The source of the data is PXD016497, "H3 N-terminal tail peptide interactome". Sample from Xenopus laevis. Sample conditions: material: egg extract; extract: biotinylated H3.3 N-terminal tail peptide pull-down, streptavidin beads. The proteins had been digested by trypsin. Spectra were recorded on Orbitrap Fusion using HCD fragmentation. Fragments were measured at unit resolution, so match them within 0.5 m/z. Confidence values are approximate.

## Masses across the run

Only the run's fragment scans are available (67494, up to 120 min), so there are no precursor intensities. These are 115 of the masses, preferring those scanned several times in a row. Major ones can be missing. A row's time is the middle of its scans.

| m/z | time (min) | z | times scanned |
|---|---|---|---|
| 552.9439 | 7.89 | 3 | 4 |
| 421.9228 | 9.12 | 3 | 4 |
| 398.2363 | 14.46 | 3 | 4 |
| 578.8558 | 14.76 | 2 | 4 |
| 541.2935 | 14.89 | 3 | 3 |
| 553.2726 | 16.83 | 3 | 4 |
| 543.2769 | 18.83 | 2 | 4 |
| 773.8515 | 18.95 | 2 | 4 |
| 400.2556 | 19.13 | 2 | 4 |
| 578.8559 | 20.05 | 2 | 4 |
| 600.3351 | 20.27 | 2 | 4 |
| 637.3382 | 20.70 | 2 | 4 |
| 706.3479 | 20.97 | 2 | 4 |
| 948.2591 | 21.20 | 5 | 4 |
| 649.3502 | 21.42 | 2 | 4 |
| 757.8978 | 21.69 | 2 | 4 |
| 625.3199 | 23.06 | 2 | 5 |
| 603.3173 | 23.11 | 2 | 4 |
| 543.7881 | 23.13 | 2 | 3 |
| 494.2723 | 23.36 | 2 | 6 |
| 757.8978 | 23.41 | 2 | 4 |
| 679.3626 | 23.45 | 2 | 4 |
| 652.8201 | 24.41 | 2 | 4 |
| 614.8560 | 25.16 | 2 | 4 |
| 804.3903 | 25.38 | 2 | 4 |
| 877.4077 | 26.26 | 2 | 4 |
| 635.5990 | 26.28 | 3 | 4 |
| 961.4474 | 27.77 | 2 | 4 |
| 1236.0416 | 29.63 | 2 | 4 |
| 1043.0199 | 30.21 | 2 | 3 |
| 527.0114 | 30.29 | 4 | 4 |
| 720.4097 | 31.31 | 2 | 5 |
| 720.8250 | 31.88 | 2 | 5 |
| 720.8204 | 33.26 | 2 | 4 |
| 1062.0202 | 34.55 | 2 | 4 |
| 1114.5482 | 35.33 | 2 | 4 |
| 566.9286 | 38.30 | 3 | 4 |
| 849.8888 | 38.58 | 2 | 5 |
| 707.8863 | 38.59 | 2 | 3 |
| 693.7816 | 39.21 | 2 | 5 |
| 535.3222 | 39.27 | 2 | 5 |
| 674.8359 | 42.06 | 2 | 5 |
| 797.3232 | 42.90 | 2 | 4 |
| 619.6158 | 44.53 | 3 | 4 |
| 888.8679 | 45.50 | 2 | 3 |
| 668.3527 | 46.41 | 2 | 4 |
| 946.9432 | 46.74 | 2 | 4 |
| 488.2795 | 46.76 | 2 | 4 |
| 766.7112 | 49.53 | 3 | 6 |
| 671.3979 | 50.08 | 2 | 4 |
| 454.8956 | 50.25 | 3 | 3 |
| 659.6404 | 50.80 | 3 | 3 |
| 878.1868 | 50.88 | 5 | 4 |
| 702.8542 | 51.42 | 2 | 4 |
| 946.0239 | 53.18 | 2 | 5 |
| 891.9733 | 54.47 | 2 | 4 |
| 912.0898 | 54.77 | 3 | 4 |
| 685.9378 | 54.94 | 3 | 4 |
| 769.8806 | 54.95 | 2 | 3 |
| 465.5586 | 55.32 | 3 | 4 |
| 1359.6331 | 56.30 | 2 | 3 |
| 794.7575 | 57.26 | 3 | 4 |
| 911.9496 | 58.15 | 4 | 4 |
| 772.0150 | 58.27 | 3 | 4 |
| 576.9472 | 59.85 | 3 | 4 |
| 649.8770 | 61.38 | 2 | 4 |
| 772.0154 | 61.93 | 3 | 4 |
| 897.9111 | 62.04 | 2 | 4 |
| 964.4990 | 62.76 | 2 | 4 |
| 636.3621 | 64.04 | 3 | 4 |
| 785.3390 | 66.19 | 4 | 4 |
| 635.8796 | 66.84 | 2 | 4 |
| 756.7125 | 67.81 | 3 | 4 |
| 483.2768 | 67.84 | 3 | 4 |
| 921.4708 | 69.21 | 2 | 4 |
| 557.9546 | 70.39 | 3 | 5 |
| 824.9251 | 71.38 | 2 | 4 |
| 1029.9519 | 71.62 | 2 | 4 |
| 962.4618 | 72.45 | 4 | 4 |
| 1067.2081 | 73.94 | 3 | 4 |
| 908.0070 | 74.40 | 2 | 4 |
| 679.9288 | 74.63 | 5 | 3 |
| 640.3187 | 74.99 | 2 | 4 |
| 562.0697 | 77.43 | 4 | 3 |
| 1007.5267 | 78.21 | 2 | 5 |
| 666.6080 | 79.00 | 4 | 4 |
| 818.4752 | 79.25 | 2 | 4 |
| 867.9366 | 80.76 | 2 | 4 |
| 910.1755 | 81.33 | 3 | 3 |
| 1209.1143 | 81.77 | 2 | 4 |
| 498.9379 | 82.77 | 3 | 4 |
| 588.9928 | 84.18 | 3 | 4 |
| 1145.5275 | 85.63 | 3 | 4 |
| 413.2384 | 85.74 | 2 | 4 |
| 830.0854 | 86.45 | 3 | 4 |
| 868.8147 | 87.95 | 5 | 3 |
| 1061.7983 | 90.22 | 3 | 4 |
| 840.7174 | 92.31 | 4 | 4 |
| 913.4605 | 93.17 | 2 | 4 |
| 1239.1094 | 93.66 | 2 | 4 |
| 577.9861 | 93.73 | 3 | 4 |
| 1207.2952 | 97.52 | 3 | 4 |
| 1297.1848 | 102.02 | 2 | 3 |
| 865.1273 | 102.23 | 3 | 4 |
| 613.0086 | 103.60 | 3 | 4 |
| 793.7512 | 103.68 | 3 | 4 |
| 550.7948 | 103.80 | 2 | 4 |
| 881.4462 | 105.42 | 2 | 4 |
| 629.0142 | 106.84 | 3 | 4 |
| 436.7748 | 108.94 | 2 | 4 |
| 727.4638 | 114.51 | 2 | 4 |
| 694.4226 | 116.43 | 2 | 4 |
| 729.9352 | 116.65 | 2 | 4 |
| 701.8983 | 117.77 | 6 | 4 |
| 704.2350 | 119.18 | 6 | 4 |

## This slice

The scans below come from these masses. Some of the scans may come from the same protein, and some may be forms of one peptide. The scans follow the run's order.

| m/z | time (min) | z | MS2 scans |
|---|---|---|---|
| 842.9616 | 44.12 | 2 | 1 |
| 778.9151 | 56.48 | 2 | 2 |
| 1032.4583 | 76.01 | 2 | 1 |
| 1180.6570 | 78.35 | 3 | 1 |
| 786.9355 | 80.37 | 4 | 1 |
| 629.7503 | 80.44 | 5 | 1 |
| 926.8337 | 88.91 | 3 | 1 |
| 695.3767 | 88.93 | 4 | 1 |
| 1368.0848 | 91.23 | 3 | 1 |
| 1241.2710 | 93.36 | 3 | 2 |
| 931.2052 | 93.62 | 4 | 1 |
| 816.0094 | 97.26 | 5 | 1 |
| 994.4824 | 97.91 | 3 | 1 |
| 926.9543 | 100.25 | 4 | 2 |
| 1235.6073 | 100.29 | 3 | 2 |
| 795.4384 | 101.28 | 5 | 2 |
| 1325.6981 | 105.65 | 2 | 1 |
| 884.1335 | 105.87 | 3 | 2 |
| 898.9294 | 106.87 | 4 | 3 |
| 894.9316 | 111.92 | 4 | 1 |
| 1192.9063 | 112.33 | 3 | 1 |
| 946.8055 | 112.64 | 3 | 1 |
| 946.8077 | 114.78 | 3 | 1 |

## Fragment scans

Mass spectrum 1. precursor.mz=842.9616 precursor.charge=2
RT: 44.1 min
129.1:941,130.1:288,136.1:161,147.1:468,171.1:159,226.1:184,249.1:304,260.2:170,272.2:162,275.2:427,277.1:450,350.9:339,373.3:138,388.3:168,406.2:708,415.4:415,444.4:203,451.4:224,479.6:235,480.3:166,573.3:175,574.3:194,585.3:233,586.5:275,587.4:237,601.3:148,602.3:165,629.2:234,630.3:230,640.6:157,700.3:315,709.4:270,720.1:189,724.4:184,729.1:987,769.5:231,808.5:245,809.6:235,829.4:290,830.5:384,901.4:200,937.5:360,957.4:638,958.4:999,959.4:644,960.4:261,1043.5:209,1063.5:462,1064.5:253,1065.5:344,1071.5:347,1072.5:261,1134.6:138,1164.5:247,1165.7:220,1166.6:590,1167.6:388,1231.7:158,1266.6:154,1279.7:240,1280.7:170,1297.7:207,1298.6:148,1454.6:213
Peak assignments: 147.1 [y1] | 275.2 [y2] | 388.3 [y3] | 709.4 [y6] | 808.5 [y7] | 937.5 [y8] | 1065.5 [y9] | 1166.6 [y10] | 1279.7 [y11] | 769.5 [y13++] | 277.1 [b2] | 406.2 [b3] | 1063.5 [b9] | 1134.6 [b10] | 1297.7 [b11] | 129.1 [y1-H2O] | 602.3 [b5-H2O] | 958.4 [b8-H2O] | 249.1 [a2] | 136.1 [Imm-Y] | 959.4 [b8-H2O isotope] | 1064.5 [b9 isotope] | 1167.6 [y10 isotope] | 1280.7 [y11 isotope] | 1298.6 [b11 isotope]
Shortlist: {"FEEITKEVSAYIKK": 0.99}
Protein: Elongation factor 1-alpha, oocyte form (P17508) (or a close relative)

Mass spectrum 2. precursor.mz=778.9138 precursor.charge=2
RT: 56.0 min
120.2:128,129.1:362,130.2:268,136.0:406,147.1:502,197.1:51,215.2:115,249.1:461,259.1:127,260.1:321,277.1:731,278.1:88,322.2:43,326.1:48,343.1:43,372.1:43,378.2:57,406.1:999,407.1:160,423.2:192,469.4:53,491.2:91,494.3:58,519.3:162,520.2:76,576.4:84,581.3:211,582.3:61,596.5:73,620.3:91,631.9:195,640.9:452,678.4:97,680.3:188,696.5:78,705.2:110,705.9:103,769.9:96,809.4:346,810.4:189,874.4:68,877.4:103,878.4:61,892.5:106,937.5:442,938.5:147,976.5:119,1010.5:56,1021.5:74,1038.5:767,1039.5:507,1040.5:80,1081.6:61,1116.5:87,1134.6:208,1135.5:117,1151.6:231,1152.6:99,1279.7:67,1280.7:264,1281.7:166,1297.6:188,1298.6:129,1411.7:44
Compared with scan 1, this peptide measures about 128.10 Da lighter. The peaks in common include that scan's b2, b3, b10, b11 and y1. Moved by the same mass: scan 1's y3 to 260.1 (y2 here), y6 to 581.3 (y5 here), y7 to 680.3 (y6 here), y8 to 809.4 (y7 here), y9 to 937.5 (y8 here).
Peak assignments: 147.1 [y1] | 260.1 [y2] | 423.2 [y3] | 494.3 [y4] | 581.3 [y5] | 680.3 [y6] | 809.4 [y7] | 937.5 [y8] | 469.4 [y8++] | 1038.5 [y9] | 1151.6 [y10] | 576.4 [y10++] | 1280.7 [y11] | 640.9 [y11++] | 277.1 [b2] | 406.1 [b3] | 519.3 [b4] | 620.3 [b5] | 877.4 [b7] | 976.5 [b8] | 1134.6 [b10] | 1297.6 [b11] | 129.1 [y1-H2O] | 1021.5 [y9-NH3] | 631.9 [y11-H2O++] | 696.5 [y12-H2O++] | 259.1 [b2-H2O] | 1116.5 [b10-H2O] | 1279.7 [b11-H2O] | 249.1 [a2] | 378.2 [a3] | 491.2 [a4] | 769.9 [precursor-H2O++] | 136.0 [Imm-Y] | 407.1 [b3 isotope] | 520.2 [b4 isotope] | 582.3 [y5 isotope] | 810.4 [y7 isotope] | 878.4 [b7 isotope] | 938.5 [y8 isotope] | 1039.5 [y9 isotope] | 1135.5 [b10 isotope] | 1152.6 [y10 isotope] | 1281.7 [y11 isotope] | 1298.6 [b11 isotope]
Shortlist: {"FEEITKEVSAYIK": 0.99}
Protein: Elongation factor 1-alpha, oocyte form (P17508) (or a close relative)

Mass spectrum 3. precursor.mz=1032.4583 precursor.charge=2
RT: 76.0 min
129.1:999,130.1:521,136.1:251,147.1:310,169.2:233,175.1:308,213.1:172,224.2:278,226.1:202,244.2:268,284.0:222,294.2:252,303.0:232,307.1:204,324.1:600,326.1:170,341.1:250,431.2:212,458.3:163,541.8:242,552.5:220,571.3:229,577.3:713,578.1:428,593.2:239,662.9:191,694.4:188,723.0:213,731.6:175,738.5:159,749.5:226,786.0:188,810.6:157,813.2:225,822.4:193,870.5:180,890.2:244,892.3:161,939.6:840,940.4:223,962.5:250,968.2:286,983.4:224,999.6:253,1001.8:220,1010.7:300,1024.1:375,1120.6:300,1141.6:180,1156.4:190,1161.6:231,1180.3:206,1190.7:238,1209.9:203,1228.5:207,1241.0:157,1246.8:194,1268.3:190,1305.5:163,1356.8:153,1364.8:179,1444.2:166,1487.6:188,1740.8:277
Peak assignments: 147.1 [y1] | 294.2 [y2] | 577.3 [y4] | 822.4 [y6] | 1740.8 [y15] | 939.6 [y16++] | 324.1 [b2] | 983.4 [b8] | 1141.6 [b10] | 571.3 [b10++] | 1487.6 [b13] | 129.1 [y1-H2O] | 307.1 [b2-NH3] | 593.2 [b5-NH3]
Shortlist: {"WHGDNMLEASTNMPWFK": 0.99}
Protein: Elongation factor 1-alpha, oocyte form (P17508) (or a close relative)

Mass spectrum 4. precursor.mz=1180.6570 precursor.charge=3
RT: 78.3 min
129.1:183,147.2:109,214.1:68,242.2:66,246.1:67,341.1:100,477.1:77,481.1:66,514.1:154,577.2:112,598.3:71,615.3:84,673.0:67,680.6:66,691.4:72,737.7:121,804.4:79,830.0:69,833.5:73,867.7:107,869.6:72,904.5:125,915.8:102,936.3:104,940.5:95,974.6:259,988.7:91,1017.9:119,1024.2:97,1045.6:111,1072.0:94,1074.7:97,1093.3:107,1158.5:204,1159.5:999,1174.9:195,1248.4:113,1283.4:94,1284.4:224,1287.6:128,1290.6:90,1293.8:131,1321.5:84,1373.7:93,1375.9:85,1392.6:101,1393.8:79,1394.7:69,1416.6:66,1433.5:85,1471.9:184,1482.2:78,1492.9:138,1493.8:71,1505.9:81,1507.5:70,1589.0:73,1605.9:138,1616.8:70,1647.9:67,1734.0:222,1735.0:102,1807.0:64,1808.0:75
Peak assignments: 147.2 [y1] | 246.1 [y2] | 974.6 [y9] | 1045.6 [y10] | 1293.8 [y12] | 1505.9 [y14] | 1807.0 [y17] | 904.5 [y17++] | 1373.7 [y26++] | 1471.9 [y28++] | 341.1 [b4] | 598.3 [b7] | 1393.8 [b15] | 1492.9 [b16] | 1605.9 [b17] | 1734.0 [b18] | 867.7 [b18++] | 1248.4 [b25++] | 988.7 [b30+++] | 129.1 [y1-H2O] | 833.5 [b10-H2O] | 1589.0 [b17-NH3] | 1375.9 [b28++ or b15-H2O] | 1394.7 [b15 isotope] | 1493.8 [b16 isotope] | 1735.0 [b18 isotope] | 1808.0 [y17 isotope]
Shortlist: {"IGGIGTVPVGRVETGVLKPGM[+15.9949]IVTFAPSNVTTEVK": 0.98}
Protein: Elongation factor 1-alpha, oocyte form (P17508) (or a close relative)

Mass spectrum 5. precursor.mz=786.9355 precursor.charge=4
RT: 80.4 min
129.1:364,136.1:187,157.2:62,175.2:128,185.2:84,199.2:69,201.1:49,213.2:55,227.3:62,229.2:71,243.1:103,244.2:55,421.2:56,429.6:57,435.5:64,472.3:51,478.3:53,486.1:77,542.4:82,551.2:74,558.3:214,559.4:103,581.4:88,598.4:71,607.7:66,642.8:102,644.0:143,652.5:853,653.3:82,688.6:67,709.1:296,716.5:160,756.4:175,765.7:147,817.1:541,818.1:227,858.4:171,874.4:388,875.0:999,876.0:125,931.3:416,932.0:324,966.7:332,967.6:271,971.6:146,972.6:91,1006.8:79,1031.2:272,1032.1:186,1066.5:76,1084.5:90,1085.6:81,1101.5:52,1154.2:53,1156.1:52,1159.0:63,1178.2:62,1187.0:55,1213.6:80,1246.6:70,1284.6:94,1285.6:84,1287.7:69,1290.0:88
Peak assignments: 175.2 [y1] | 652.5 [y11++] | 709.1 [y12++] | 765.7 [y13++] | 817.1 [y14++] | 874.4 [y15++] | 931.3 [y16++] | 966.7 [y17++] | 1031.2 [y18++] | 858.4 [b9] | 971.6 [b10] | 1084.5 [b11] | 1213.6 [b12] | 1284.6 [b13] | 642.8 [b13++] | 157.2 [y1-H2O] | 1066.5 [b11-H2O] | 472.3 [a5] | 972.6 [b10 isotope] | 1285.6 [b13 isotope]
Shortlist: {"KEGNASGITLLEALDCIIPPQRPTNKPLR": 0.99}
Protein: Elongation factor 1-alpha, oocyte form (P17508)

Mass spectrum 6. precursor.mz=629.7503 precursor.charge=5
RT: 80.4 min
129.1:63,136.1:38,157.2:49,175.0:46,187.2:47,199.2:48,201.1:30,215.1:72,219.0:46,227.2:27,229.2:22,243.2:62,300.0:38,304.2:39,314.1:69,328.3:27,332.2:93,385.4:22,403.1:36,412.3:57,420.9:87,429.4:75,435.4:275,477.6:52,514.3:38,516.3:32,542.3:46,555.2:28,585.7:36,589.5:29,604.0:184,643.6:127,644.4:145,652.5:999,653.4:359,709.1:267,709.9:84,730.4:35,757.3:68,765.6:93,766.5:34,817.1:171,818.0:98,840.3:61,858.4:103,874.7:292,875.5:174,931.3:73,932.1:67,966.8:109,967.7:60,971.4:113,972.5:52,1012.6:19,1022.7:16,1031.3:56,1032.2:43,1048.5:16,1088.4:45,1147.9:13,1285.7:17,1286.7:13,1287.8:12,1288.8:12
The same neutral mass as scan 5, at another charge and at about the same time. Recurring here: that scan's y1, y11++, y12++, y13++, y14++, y15++, y17++ and y18++.
Peak assignments: 175.0 [y1] | 604.0 [y10++] | 652.5 [y11++] | 709.1 [y12++] | 765.6 [y13++] | 817.1 [y14++] | 874.7 [y15++] | 966.8 [y17++] | 1031.3 [y18++] | 215.1 [b4++] | 644.4 [b7] | 757.3 [b8] | 858.4 [b9] | 971.4 [b10] | 840.3 [b9-H2O] | 420.9 [b9-H2O++] | 972.5 [b10 isotope]
Shortlist: {"KEGNASGITLLEALDCIIPPQRPTNKPLR": 0.99}
Protein: Elongation factor 1-alpha, oocyte form (P17508)

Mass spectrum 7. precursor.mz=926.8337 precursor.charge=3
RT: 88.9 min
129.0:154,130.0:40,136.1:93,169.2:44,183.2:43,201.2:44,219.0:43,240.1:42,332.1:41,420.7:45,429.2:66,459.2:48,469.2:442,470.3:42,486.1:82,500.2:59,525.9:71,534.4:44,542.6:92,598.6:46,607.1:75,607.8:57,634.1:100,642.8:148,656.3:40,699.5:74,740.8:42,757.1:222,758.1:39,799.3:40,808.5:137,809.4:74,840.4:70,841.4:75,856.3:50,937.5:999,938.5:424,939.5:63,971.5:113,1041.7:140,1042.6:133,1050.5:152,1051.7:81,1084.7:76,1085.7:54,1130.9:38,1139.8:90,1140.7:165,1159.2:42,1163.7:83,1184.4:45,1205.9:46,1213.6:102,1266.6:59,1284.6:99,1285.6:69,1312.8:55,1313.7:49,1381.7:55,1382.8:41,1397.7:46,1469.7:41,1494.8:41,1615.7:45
Against scan 5, this peptide measures about 366.23 Da lighter. Recurring here: that scan's b10, b11, b12, b13 and b13++. Moved by the same mass, divided by the ion's charge: that scan's y11++ to 469.2 (y8++ here), y12++ to 525.9 (y9++ here).
Peak assignments: 459.2 [y4] | 840.4 [y7] | 937.5 [y8] | 469.2 [y8++] | 1050.5 [y9] | 525.9 [y9++] | 1163.7 [y10] | 1381.7 [y12] | 429.2 [b4] | 500.2 [b5] | 971.5 [b10] | 486.1 [b10++] | 1084.7 [b11] | 542.6 [b11++] | 1213.6 [b12] | 1284.6 [b13] | 642.8 [b13++] | 1397.7 [b14] | 699.5 [b14++] | 757.1 [b15++] | 1615.7 [b16] | 808.5 [b16++] | 129.0 [y1-H2O] | 240.1 [b2-H2O] | 799.3 [b16-H2O++] | 634.1 [y11++ or b13-H2O++] | 938.5 [y8 isotope] | 1085.7 [b11 isotope] | 1285.6 [b13 isotope] | 1382.8 [y12 isotope]
Shortlist: {"KEGNASGITLLEALDCIIPPQRPTNK": 0.99}
Protein: Elongation factor 1-alpha, oocyte form (P17508)

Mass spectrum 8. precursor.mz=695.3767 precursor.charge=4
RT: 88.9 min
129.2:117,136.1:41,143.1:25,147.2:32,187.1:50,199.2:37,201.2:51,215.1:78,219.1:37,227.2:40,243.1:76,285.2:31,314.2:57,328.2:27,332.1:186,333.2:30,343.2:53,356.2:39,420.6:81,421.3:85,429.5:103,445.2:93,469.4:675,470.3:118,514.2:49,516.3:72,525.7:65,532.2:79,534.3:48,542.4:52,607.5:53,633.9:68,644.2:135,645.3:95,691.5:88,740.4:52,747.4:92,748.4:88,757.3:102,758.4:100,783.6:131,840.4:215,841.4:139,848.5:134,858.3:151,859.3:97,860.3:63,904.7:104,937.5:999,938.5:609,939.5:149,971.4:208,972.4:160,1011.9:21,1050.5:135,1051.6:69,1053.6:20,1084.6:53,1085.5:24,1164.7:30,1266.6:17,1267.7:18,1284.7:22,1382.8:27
Same neutral mass as scan 7, at another charge and at about the same time. The peaks in common include scan 7's b10, b11, b13, y7, y8, y8++, y9 and y9++.
Peak assignments: 147.2 [y1] | 840.4 [y7] | 937.5 [y8] | 469.4 [y8++] | 1050.5 [y9] | 525.7 [y9++] | 783.6 [y14++] | 904.7 [y16++] | 215.1 [b4++] | 644.2 [b7] | 757.3 [b8] | 858.3 [b9] | 971.4 [b10] | 1084.6 [b11] | 607.5 [b12++] | 1284.7 [b13] | 243.1 [y2-H2O] | 740.4 [b8-NH3] | 420.6 [y7++ or b9-H2O++] | 841.4 [y7 isotope] | 859.3 [b9 isotope] | 938.5 [y8 isotope] | 972.4 [b10 isotope] | 1051.6 [y9 isotope] | 1085.5 [b11 isotope]
Shortlist: {"KEGNASGITLLEALDCIIPPQRPTNK": 0.99}
Protein: Elongation factor 1-alpha, oocyte form (P17508)

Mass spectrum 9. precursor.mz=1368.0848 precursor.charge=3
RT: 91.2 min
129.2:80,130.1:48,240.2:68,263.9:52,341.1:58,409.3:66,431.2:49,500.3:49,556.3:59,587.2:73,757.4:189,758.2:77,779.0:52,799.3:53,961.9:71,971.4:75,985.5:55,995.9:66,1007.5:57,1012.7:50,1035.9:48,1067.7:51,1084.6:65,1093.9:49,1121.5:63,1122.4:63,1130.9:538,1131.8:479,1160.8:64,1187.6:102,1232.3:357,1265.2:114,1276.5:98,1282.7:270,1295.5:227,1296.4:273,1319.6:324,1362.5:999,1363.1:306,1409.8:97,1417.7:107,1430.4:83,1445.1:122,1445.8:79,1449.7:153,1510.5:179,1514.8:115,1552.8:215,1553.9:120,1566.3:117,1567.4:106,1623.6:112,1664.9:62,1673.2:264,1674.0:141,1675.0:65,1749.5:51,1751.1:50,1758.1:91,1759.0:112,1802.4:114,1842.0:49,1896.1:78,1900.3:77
Peak assignments: 409.3 [y3] | 1130.9 [y19++] | 1187.6 [y20++] | 1295.5 [y22++] | 1409.8 [y24++] | 1445.1 [y25++] | 1566.3 [y27++] | 1673.2 [y29++] | 1802.4 [y32++] | 1282.7 [y35+++] | 500.3 [b5] | 587.2 [b6] | 757.4 [b8] | 971.4 [b10] | 1084.6 [b11] | 1842.0 [b18] | 1160.8 [b22++] | 1232.3 [b34+++] | 1265.2 [b35+++] | 1319.6 [b36+++] | 129.2 [y1-H2O] | 1122.4 [y19-H2O++] | 1749.5 [y31-H2O++] | 1276.5 [y35-H2O+++] | 240.2 [b2-H2O] | 1362.5 [precursor-H2O+++]
Shortlist: {"KEGNASGITLLEALDCIIPPQRPTN[+0.9840]KPLRLPLQDVYK": 0.35, "KEGNASGITLLEALDCIIPPQRPTNKPLRLPLQ[+0.9840]DVYK": 0.25, "KEGNASGITLLEALDCIIPPQ[+0.9840]RPTNKPLRLPLQDVYK": 0.20, "anything else": 0.20}
Same sequence; the site is what is uncertain.
Protein: Elongation factor 1-alpha, oocyte form (P17508), if the peptide is right

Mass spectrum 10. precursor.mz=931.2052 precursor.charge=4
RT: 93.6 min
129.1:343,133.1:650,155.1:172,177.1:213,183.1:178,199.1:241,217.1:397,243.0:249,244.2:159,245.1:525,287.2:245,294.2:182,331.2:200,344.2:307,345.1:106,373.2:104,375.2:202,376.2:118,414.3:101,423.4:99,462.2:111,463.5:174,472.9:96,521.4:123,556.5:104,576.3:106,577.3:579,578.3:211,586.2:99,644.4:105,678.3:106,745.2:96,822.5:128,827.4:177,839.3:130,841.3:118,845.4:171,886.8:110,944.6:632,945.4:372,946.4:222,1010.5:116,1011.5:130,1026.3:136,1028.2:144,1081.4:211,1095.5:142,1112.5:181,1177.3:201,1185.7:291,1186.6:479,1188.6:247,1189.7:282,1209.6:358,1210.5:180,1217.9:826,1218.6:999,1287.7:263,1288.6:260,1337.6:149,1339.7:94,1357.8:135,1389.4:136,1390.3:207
Peak assignments: 294.2 [y2] | 577.3 [y4] | 822.5 [y6] | 1010.5 [y8] | 1081.4 [y9] | 1210.5 [y10] | 1112.5 [y19++] | 1217.9 [y21++] | 1389.4 [y24++] | 576.3 [b5] | 845.4 [b8] | 423.4 [b8++] | 944.6 [b9] | 472.9 [b9++] | 521.4 [b10++] | 1188.6 [b11] | 1287.7 [b12] | 644.4 [b12++] | 1011.5 [b19++] | 129.1 [y1-H2O] | 827.4 [b8-H2O] | 462.2 [b4 or y3-H2O] | 578.3 [y4 isotope] | 945.4 [b9 isotope] | 1288.6 [b12 isotope]
Shortlist: {"KIGYNPATVPFVPISGWHGDNM[+15.9949]LEASTNMPWFK selected as M+1": 0.85, "anything else": 0.15}
Protein: Elongation factor 1-alpha, oocyte form (P17508) (or a close relative)

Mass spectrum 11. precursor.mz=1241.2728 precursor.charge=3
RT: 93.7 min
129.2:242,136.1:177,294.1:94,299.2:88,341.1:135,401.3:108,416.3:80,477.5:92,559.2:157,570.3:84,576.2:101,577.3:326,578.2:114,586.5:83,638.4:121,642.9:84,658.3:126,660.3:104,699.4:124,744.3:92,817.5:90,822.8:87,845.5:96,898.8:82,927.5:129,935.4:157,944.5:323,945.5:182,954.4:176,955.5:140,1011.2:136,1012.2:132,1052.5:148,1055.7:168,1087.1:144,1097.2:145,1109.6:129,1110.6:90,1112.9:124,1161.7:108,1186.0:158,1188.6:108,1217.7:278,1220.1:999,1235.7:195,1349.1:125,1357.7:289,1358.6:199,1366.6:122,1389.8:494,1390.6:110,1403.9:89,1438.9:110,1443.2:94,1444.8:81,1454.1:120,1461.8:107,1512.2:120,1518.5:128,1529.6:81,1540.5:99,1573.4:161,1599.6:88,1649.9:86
Peak assignments: 294.1 [y2] | 577.3 [y4] | 1112.9 [y19++] | 1217.7 [y21++] | 1438.9 [y25++] | 1573.4 [y28++] | 299.2 [b3] | 576.2 [b5] | 744.3 [b7] | 845.5 [b8] | 944.5 [b9] | 1188.6 [b11] | 129.2 [y1-H2O] | 927.5 [b9-NH3] | 1366.6 [b13-H2O] | 817.5 [a8] | 559.2 [b5-NH3 or y4-H2O] | 136.1 [Imm-Y] | 578.2 [y4 isotope] | 945.5 [b9 isotope]
Shortlist: {"KIGYNPATVPFVPISGWHGDNMLEASTNM[+15.9949]PWFK selected as M+1": 0.55, "KIGYNPATVPFVPISGWHGDNM[+15.9949]LEASTNMPWFK selected as M+1": 0.25, "KIGYNPATVPFVPISGWHGDN[+0.9840]MLEASTNM[+15.9949]PWFK": 0.10}
Protein: Elongation factor 1-alpha, oocyte form (P17508) (or a close relative)

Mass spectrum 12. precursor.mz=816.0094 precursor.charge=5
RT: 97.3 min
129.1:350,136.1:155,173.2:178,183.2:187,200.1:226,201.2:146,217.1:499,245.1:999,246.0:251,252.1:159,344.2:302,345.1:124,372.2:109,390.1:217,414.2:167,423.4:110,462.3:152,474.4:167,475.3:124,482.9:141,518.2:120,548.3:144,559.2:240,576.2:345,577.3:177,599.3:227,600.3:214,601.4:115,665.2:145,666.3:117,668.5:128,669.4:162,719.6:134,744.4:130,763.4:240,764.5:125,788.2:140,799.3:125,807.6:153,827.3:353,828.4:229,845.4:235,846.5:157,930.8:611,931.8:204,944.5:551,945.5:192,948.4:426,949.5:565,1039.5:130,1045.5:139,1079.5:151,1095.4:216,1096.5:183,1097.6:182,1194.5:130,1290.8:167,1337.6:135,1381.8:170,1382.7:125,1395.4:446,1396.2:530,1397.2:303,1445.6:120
Peak assignments: 390.1 [y3] | 518.2 [y4] | 665.2 [y5] | 948.4 [y7] | 1079.5 [y8] | 1381.8 [y11] | 1395.4 [y24++] | 930.8 [y24+++] | 462.3 [b4] | 576.2 [b5] | 744.4 [b7] | 845.4 [b8] | 423.4 [b8++] | 944.5 [b9] | 129.1 [y1-H2O] | 372.2 [y3-H2O] | 1337.6 [y23-H2O++] | 559.2 [b5-NH3] | 827.3 [b8-H2O] | 136.1 [Imm-Y] | 846.5 [b8 isotope] | 945.5 [b9 isotope] | 1382.7 [y11 isotope]
Shortlist: {"KIGYNPATVPFVPISGWHGDNMLEASTNMPWFKGWK": 0.90}
Protein: Elongation factor 1-alpha, oocyte form (P17508) (or a close relative)

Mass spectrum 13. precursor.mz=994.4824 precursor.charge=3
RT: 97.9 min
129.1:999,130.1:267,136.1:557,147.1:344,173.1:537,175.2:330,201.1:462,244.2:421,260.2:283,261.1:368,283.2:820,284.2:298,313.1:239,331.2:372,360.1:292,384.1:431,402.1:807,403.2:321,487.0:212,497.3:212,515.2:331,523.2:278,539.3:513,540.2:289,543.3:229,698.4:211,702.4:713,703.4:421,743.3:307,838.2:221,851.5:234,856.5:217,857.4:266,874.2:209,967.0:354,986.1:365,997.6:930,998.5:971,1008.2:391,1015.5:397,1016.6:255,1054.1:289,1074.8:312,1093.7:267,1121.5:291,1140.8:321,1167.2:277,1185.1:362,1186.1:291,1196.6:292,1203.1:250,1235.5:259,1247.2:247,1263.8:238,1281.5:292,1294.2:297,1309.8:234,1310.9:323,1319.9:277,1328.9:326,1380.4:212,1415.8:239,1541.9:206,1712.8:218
Peak assignments: 175.2 [y1] | 173.1 [y3++] | 539.3 [y5] | 702.4 [y6] | 1185.1 [y21++] | 260.2 [b3] | 331.2 [b4] | 402.1 [b5] | 515.2 [b6] | 743.3 [b8] | 851.5 [b17++] | 1140.8 [b22++] | 313.1 [b4-H2O] | 384.1 [b5-H2O] | 497.3 [b6-H2O] | 857.4 [b9-NH3] | 136.1 [Imm-Y] | 703.4 [y6 isotope]
Shortlist: {"SGDAAIVEMVPGKPM[+15.9949]CVESFSQYPPLGR": 0.85, "anything else": 0.15}
Protein: a variant or close relative of Elongation factor 1-alpha, oocyte form (P17508)

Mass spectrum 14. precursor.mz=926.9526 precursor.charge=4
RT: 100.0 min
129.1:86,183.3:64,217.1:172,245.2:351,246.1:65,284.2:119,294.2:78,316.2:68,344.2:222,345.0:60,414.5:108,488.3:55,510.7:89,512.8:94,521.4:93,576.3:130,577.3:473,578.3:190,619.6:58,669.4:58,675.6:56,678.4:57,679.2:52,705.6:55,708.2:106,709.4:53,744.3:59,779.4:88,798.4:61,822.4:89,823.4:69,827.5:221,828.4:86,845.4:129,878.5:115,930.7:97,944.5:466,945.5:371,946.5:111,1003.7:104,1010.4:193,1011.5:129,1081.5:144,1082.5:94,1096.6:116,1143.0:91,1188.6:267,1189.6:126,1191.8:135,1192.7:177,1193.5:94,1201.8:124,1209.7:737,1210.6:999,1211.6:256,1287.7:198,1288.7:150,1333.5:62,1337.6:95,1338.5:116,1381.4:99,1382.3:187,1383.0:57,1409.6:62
Compared with scan 12, the neutral mass is about 371.23 Da lighter. The peaks in common include scan 12's b5, b7, b8 and b9. Shifted by that mass, divided by the ion's charge: that scan's y5 to 294.2 (y2 here), y7 to 577.3 (y4 here), y8 to 708.2 (y5 here), y11 to 1010.4 (y8 here), y24++ to 1209.7 (y21++ here).
Peak assignments: 294.2 [y2] | 577.3 [y4] | 708.2 [y5] | 822.4 [y6] | 1010.4 [y8] | 1081.5 [y9] | 1210.6 [y10] | 1209.7 [y21++] | 1381.4 [y24++] | 576.3 [b5] | 744.3 [b7] | 845.4 [b8] | 944.5 [b9] | 521.4 [b10++] | 1188.6 [b11] | 1287.7 [b12] | 1191.8 [b22++] | 129.1 [y1-H2O] | 578.3 [y4 isotope] | 709.4 [y5 isotope] | 1082.5 [y9 isotope] | 1189.6 [b11 isotope] | 1211.6 [y10 isotope] | 1288.7 [b12 isotope]
Shortlist: {"KIGYNPATVPFVPISGWHGDNMLEASTNMPWFK": 0.99}
Protein: Elongation factor 1-alpha, oocyte form (P17508) (or a close relative)

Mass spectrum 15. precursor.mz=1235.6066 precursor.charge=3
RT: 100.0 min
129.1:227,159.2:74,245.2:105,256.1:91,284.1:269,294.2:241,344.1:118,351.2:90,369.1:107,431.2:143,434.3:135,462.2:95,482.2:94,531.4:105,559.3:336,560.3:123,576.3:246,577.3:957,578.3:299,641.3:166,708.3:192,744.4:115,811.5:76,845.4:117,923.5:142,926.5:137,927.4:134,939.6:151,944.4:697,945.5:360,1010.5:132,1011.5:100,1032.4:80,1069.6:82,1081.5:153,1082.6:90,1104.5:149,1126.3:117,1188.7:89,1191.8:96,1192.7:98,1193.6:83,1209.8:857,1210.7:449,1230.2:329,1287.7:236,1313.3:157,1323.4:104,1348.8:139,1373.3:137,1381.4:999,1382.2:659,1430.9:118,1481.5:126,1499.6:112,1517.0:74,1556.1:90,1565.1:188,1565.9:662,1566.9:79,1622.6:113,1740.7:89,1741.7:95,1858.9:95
Same neutral mass as scan 14, at another charge and at about the same time. Shared peaks include that scan's b22++, y2, y4, y5, y8, y9, y21++ and y24++.
Peak assignments: 294.2 [y2] | 577.3 [y4] | 708.3 [y5] | 923.5 [y7] | 1010.5 [y8] | 1081.5 [y9] | 1740.7 [y15] | 939.6 [y16++] | 1032.4 [y17++] | 1104.5 [y19++] | 1209.8 [y21++] | 1381.4 [y24++] | 1430.9 [y25++] | 1481.5 [y26++] | 1517.0 [y27++] | 1622.6 [y29++] | 576.3 [b5] | 744.4 [b7] | 845.4 [b8] | 944.4 [b9] | 1188.7 [b11] | 1287.7 [b12] | 1126.3 [b21++] | 1191.8 [b22++] | 1499.6 [b28++] | 129.1 [y1-H2O] | 926.5 [b9-H2O] | 462.2 [b4 or y3-H2O] | 559.3 [y4-H2O or b5-NH3] | 1565.1 [b29++ or y28++] | 159.2 [Imm-W] | 578.3 [y4 isotope] | 945.5 [b9 isotope] | 1082.6 [y9 isotope] | 1741.7 [y15 isotope]
Shortlist: {"KIGYNPATVPFVPISGWHGDNMLEASTNMPWFK": 0.99}
Protein: Elongation factor 1-alpha, oocyte form (P17508) (or a close relative)

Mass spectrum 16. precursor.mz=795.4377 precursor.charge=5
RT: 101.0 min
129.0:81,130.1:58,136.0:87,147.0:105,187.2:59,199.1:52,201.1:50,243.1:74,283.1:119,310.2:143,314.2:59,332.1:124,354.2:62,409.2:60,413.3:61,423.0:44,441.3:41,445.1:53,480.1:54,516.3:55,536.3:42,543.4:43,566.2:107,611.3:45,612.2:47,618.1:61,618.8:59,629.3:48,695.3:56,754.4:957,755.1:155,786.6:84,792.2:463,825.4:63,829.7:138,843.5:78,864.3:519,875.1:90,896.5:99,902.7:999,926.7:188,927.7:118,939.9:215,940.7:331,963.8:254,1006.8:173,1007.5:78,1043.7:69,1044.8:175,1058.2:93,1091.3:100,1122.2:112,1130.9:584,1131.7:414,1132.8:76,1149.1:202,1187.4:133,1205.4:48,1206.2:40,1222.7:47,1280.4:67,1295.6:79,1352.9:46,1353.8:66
Peak assignments: 147.0 [y1] | 310.2 [y2] | 409.2 [y3] | 1130.9 [y19++] | 754.4 [y19+++] | 1187.4 [y20++] | 829.7 [y21+++] | 1295.6 [y22++] | 864.3 [y22+++] | 1352.9 [y23++] | 902.7 [y23+++] | 939.9 [y24+++] | 963.8 [y25+++] | 1006.8 [y26+++] | 187.2 [b2] | 516.3 [b6] | 629.3 [b7] | 843.5 [b9] | 129.0 [y1-H2O] | 283.1 [b3-H2O] | 354.2 [b4-H2O] | 441.3 [b5-H2O] | 611.3 [b7-H2O] | 612.2 [b7-NH3] | 825.4 [b9-H2O] | 136.0 [Imm-Y]
Shortlist: {"EGNASGITLLEALDCIIPPQRPTNKPLRLPLQDVYK": 0.90}
Protein: Elongation factor 1-alpha, oocyte form (P17508)

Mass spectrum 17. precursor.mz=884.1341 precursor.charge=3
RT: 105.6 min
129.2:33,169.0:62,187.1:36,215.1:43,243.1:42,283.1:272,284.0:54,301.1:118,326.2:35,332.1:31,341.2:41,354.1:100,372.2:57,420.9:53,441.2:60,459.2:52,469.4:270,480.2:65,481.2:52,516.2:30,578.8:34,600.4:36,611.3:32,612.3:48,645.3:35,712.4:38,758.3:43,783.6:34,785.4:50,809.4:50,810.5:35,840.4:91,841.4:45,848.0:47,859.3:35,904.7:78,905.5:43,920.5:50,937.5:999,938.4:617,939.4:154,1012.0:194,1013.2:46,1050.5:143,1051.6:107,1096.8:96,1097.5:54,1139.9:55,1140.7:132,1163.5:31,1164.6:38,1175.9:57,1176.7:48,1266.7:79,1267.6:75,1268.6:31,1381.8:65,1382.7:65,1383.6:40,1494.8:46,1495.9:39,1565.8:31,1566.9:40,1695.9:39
Relative to scan 8, the neutral mass is about 128.10 Da lighter. The peaks in common include scan 8's y7, y8, y8++, y9, y14++ and y16++. Shifted by that mass: scan 8's b7 to 516.2 (b6 here).
Peak assignments: 840.4 [y7] | 420.9 [y7++] | 937.5 [y8] | 469.4 [y8++] | 1050.5 [y9] | 1266.7 [y11] | 1381.8 [y12] | 1494.8 [y13] | 1565.8 [y14] | 783.6 [y14++] | 848.0 [y15++] | 904.7 [y16++] | 1012.0 [y18++] | 1175.9 [y22++] | 187.1 [b2] | 301.1 [b3] | 372.2 [b4] | 516.2 [b6] | 578.8 [b12++] | 243.1 [y2-H2O] | 920.5 [y8-NH3] | 169.0 [b2-H2O] | 283.1 [b3-H2O] | 354.1 [b4-H2O] | 611.3 [b7-H2O] | 612.3 [b7-NH3] | 1695.9 [b17-H2O] | 1096.8 [y20++ or b21++] | 841.4 [y7 isotope] | 938.4 [y8 isotope] | 1051.6 [y9 isotope] | 1267.6 [y11 isotope] | 1382.7 [y12 isotope] | 1495.9 [y13 isotope]
Shortlist: {"EGNASGITLLEALDCIIPPQRPTNK": 0.99}
Protein: Elongation factor 1-alpha, oocyte form (P17508)

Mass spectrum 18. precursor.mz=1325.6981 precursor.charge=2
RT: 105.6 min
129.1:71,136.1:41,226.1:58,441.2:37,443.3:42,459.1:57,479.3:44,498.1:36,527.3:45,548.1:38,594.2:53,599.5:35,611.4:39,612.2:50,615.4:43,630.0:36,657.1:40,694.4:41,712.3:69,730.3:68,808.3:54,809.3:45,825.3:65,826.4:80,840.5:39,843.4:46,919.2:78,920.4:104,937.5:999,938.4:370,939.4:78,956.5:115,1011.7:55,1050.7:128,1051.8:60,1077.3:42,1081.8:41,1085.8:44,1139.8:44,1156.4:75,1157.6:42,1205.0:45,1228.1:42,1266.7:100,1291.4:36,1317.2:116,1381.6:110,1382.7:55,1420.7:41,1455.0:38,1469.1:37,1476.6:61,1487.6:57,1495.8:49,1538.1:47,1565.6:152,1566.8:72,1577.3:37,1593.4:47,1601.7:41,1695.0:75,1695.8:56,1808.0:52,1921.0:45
Same neutral mass as scan 17, in a different charge state and at about the same time. The peaks in common include scan 17's y7, y8, y9, y11, y12, y14 and y18++.
Peak assignments: 615.4 [y5] | 840.5 [y7] | 937.5 [y8] | 1050.7 [y9] | 1266.7 [y11] | 1381.6 [y12] | 1565.6 [y14] | 1695.0 [y15] | 1808.0 [y16] | 1921.0 [y17] | 1011.7 [y18++] | 730.3 [b8] | 843.4 [b9] | 956.5 [b10] | 1156.4 [b12] | 1487.6 [b15] | 129.1 [y1-H2O] | 920.4 [y8-NH3] | 498.1 [b6-H2O] | 612.2 [b7-NH3] | 712.3 [b8-H2O] | 825.3 [b9-H2O] | 826.4 [b9-NH3] | 938.4 [y8 isotope] | 1051.8 [y9 isotope] | 1157.6 [b12 isotope] | 1382.7 [y12 isotope] | 1566.8 [y14 isotope]
Shortlist: {"EGNASGITLLEALDCIIPPQRPTNK": 0.99}
Protein: Elongation factor 1-alpha, oocyte form (P17508)

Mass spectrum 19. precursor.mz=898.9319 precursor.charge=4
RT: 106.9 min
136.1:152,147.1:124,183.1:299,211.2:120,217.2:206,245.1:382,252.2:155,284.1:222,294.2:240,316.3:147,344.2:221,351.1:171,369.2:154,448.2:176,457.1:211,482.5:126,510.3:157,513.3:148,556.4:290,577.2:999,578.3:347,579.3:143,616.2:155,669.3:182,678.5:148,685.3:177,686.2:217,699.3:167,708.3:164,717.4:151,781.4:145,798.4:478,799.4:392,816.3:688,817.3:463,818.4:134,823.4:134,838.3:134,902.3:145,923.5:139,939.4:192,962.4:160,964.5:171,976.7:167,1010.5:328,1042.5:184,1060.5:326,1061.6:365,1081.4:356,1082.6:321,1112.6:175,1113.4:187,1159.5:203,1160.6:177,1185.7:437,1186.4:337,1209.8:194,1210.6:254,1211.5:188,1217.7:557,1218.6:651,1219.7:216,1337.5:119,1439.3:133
Relative to scan 14, the neutral mass is about 112.08 Da lighter. The peaks in common include that scan's y2, y4, y5, y8, y9 and y10.
Peak assignments: 147.1 [y1] | 294.2 [y2] | 577.2 [y4] | 708.3 [y5] | 923.5 [y7] | 1010.5 [y8] | 1081.4 [y9] | 1210.6 [y10] | 1112.6 [y19++] | 1217.7 [y21++] | 448.2 [b4] | 616.2 [b6] | 717.4 [b7] | 816.3 [b8] | 1060.5 [b10] | 1159.5 [b11] | 316.3 [b3-H2O] | 699.3 [b7-H2O] | 798.4 [b8-H2O] | 1042.5 [b10-H2O] | 136.1 [Imm-Y] | 578.3 [y4 isotope] | 817.3 [b8 isotope] | 1160.6 [b11 isotope] | 1211.5 [y10 isotope]
Shortlist: {"IGYNPATVPFVPISGWHGDNM[+15.9949]LEASTNMPWFK": 0.95}
Protein: Elongation factor 1-alpha, oocyte form (P17508) (or a close relative)

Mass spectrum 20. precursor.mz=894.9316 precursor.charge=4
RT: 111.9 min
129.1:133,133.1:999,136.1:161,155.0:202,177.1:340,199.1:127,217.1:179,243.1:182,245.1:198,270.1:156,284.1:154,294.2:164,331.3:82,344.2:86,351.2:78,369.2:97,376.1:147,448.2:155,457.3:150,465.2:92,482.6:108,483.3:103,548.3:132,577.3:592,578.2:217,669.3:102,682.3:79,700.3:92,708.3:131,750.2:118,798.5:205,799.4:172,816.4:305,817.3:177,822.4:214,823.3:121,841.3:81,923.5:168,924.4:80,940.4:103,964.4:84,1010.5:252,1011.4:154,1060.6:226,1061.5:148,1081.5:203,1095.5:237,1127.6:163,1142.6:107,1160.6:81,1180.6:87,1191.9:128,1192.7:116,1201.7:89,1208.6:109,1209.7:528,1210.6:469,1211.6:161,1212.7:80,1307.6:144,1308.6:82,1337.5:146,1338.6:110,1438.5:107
Relative to scan 19, this peptide measures about 16.00 Da lighter. Shared peaks include that scan's b4, b8, y2, y4, y5, y7, y8 and y9. Shifted by that mass, divided by the ion's charge: scan 19's y21++ to 1209.7.
Peak assignments: 294.2 [y2] | 577.3 [y4] | 708.3 [y5] | 822.4 [y6] | 923.5 [y7] | 1010.5 [y8] | 1081.5 [y9] | 1209.7 [y21++] | 448.2 [b4] | 816.4 [b8] | 1127.6 [b21++] | 129.1 [y1-H2O] | 700.3 [b7-NH3] | 798.5 [b8-H2O] | 1142.6 [b11-NH3] | 136.1 [Imm-Y] | 578.2 [y4 isotope] | 817.3 [b8 isotope] | 823.3 [y6 isotope] | 924.4 [y7 isotope] | 1011.4 [y8 isotope]
Shortlist: {"IGYNPATVPFVPISGWHGDNMLEASTNMPWFK": 0.99}
Protein: Elongation factor 1-alpha, oocyte form (P17508) (or a close relative)

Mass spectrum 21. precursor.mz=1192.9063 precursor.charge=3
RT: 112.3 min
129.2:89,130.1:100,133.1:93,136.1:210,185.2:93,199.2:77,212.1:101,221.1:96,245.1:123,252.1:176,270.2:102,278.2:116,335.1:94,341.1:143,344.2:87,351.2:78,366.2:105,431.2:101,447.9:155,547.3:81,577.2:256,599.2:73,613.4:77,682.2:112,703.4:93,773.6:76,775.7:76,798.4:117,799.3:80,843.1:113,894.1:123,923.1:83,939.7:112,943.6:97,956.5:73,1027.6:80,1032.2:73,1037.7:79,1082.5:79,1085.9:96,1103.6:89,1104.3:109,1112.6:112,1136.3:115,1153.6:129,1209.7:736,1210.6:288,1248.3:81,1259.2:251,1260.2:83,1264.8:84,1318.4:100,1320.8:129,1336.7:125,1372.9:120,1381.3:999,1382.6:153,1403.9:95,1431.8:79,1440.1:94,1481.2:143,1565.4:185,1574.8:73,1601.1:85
Compared with scan 19, this peptide measures about 16.00 Da lighter. The peaks in common include that scan's y4. Moved by the same mass, divided by the ion's charge: that scan's y19++ to 1104.3, y21++ to 1209.7.
Peak assignments: 577.2 [y4] | 939.7 [y16++] | 1032.2 [y17++] | 1104.3 [y19++] | 1209.7 [y21++] | 1259.2 [y22++] | 1381.3 [y24++] | 1481.2 [y26++] | 1565.4 [y28++] | 1136.3 [y30+++] | 1248.3 [b23++] | 130.1 [y1-NH3] | 599.2 [b6-NH3] | 798.4 [b8-H2O] | 136.1 [Imm-Y]
Shortlist: {"IGYNPATVPFVPISGWHGDNMLEASTNMPWFK": 0.90}
Protein: Elongation factor 1-alpha, oocyte form (P17508) (or a close relative)

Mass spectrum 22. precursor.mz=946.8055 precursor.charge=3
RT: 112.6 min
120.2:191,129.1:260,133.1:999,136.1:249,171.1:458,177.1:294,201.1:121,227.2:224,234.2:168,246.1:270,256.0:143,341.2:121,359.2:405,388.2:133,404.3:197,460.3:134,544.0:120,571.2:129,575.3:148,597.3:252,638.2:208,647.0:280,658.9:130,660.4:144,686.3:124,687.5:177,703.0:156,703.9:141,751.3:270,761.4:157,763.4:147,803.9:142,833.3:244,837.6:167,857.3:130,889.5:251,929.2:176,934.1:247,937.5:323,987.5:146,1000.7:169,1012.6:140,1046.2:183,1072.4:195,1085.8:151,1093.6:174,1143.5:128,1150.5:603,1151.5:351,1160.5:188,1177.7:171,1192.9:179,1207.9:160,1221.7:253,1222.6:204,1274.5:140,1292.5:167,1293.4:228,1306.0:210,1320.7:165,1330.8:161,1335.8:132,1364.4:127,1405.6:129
Peak assignments: 234.2 [y2] | 404.3 [y4] | 751.3 [y7] | 937.5 [y9] | 1093.6 [y11] | 1150.5 [y12] | 1221.7 [y13] | 1320.7 [y14] | 246.1 [b2] | 359.2 [b3] | 460.3 [b4] | 833.3 [b8] | 1292.5 [b13] | 1405.6 [b14] | 129.1 [y1-H2O] | 341.2 [b3-H2O] | 1274.5 [b13-H2O] | 120.2 [Imm-F] | 1151.5 [y12 isotope] | 1222.6 [y13 isotope]
Shortlist: {"NMITGTSQADCAVLIVAGGVGEFEAGISK": 0.99}
Protein: Elongation factor 1-alpha, oocyte form (P17508) (or a close relative)

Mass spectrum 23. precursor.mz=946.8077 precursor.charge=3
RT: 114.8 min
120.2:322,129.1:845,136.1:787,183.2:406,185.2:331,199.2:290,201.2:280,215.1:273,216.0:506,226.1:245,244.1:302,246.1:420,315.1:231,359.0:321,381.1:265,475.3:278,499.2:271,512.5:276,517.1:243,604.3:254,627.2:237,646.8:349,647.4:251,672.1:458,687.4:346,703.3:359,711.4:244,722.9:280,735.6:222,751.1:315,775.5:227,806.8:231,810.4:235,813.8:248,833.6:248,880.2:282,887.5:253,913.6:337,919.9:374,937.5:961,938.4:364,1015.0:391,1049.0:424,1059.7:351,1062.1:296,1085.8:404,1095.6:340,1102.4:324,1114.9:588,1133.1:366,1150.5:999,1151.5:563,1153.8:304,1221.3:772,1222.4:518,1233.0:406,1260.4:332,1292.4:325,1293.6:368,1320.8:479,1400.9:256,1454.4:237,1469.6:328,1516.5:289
The same precursor as scan 22, but 2 min later. The peaks in common include that scan's b2, b3, b8, b13, y9, y12, y13 and y14.
Peak assignments: 475.3 [y5] | 604.3 [y6] | 880.2 [y8] | 937.5 [y9] | 1150.5 [y12] | 1221.3 [y13] | 1320.8 [y14] | 246.1 [b2] | 359.0 [b3] | 517.1 [b5] | 833.6 [b8] | 1292.4 [b13] | 703.3 [b14++] | 129.1 [y1-H2O] | 499.2 [b5-H2O] | 751.1 [b15-H2O++ or y7] | 120.2 [Imm-F] | 938.4 [y9 isotope] | 1151.5 [y12 isotope] | 1222.4 [y13 isotope]
Shortlist: {"NMITGTSQADCAVLIVAGGVGEFEAGISK": 0.90}
Protein: Elongation factor 1-alpha, oocyte form (P17508) (or a close relative)

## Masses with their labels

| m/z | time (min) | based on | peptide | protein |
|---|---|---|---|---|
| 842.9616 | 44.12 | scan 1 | FEEITKEVSAYIKK | Elongation factor 1-alpha, oocyte form (P17508) (or a close relative) |
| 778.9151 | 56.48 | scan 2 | FEEITKEVSAYIK | Elongation factor 1-alpha, oocyte form (P17508) (or a close relative) |
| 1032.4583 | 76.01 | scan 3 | WHGDNMLEASTNMPWFK | Elongation factor 1-alpha, oocyte form (P17508) (or a close relative) |
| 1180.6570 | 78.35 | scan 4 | IGGIGTVPVGRVETGVLKPGM[+15.9949]IVTFAPSNVTTEVK | Elongation factor 1-alpha, oocyte form (P17508) (or a close relative) |
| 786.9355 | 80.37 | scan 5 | KEGNASGITLLEALDCIIPPQRPTNKPLR | Elongation factor 1-alpha, oocyte form (P17508) |
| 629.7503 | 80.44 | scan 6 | KEGNASGITLLEALDCIIPPQRPTNKPLR | Elongation factor 1-alpha, oocyte form (P17508) |
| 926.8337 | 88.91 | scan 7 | KEGNASGITLLEALDCIIPPQRPTNK | Elongation factor 1-alpha, oocyte form (P17508) |
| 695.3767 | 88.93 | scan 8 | KEGNASGITLLEALDCIIPPQRPTNK | Elongation factor 1-alpha, oocyte form (P17508) |
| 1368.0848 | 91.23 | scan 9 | KEGNASGITLLEALDCIIPPQRPTN[+0.9840]KPLRLPLQDVYK (only a guess) | Elongation factor 1-alpha, oocyte form (P17508), if the peptide is right |
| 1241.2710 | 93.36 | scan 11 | KIGYNPATVPFVPISGWHGDNMLEASTNM[+15.9949]PWFK selected as M+1 (modification uncertain) | Elongation factor 1-alpha, oocyte form (P17508) (or a close relative) |
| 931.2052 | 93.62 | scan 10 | KIGYNPATVPFVPISGWHGDNM[+15.9949]LEASTNMPWFK selected as M+1 | Elongation factor 1-alpha, oocyte form (P17508) (or a close relative) |
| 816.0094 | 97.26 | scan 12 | KIGYNPATVPFVPISGWHGDNMLEASTNMPWFKGWK | Elongation factor 1-alpha, oocyte form (P17508) (or a close relative) |
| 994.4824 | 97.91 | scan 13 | SGDAAIVEMVPGKPM[+15.9949]CVESFSQYPPLGR | a variant or close relative of Elongation factor 1-alpha, oocyte form (P17508) |
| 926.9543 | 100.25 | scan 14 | KIGYNPATVPFVPISGWHGDNMLEASTNMPWFK | Elongation factor 1-alpha, oocyte form (P17508) (or a close relative) |
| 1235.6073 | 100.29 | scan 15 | KIGYNPATVPFVPISGWHGDNMLEASTNMPWFK | Elongation factor 1-alpha, oocyte form (P17508) (or a close relative) |
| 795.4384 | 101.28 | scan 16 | EGNASGITLLEALDCIIPPQRPTNKPLRLPLQDVYK | Elongation factor 1-alpha, oocyte form (P17508) |
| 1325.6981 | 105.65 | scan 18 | EGNASGITLLEALDCIIPPQRPTNK | Elongation factor 1-alpha, oocyte form (P17508) |
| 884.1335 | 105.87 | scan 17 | EGNASGITLLEALDCIIPPQRPTNK | Elongation factor 1-alpha, oocyte form (P17508) |
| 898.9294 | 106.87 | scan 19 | IGYNPATVPFVPISGWHGDNM[+15.9949]LEASTNMPWFK | Elongation factor 1-alpha, oocyte form (P17508) (or a close relative) |
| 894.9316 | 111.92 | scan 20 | IGYNPATVPFVPISGWHGDNMLEASTNMPWFK | Elongation factor 1-alpha, oocyte form (P17508) (or a close relative) |
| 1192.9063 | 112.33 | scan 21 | IGYNPATVPFVPISGWHGDNMLEASTNMPWFK | Elongation factor 1-alpha, oocyte form (P17508) (or a close relative) |
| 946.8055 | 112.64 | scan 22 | NMITGTSQADCAVLIVAGGVGEFEAGISK | Elongation factor 1-alpha, oocyte form (P17508) (or a close relative) |
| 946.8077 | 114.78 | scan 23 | NMITGTSQADCAVLIVAGGVGEFEAGISK | Elongation factor 1-alpha, oocyte form (P17508) (or a close relative) |

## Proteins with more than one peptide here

- Scans 1, 2, 3, 4, 5, 6, 7, 8, 10, 11, 12, 13, 14, 15, 16, 17, 18, 19, 20, 21, 22 and 23: 13 peptides of Elongation factor 1-alpha, oocyte form (P17508) or of its close relatives. Scan 9 may belong here too.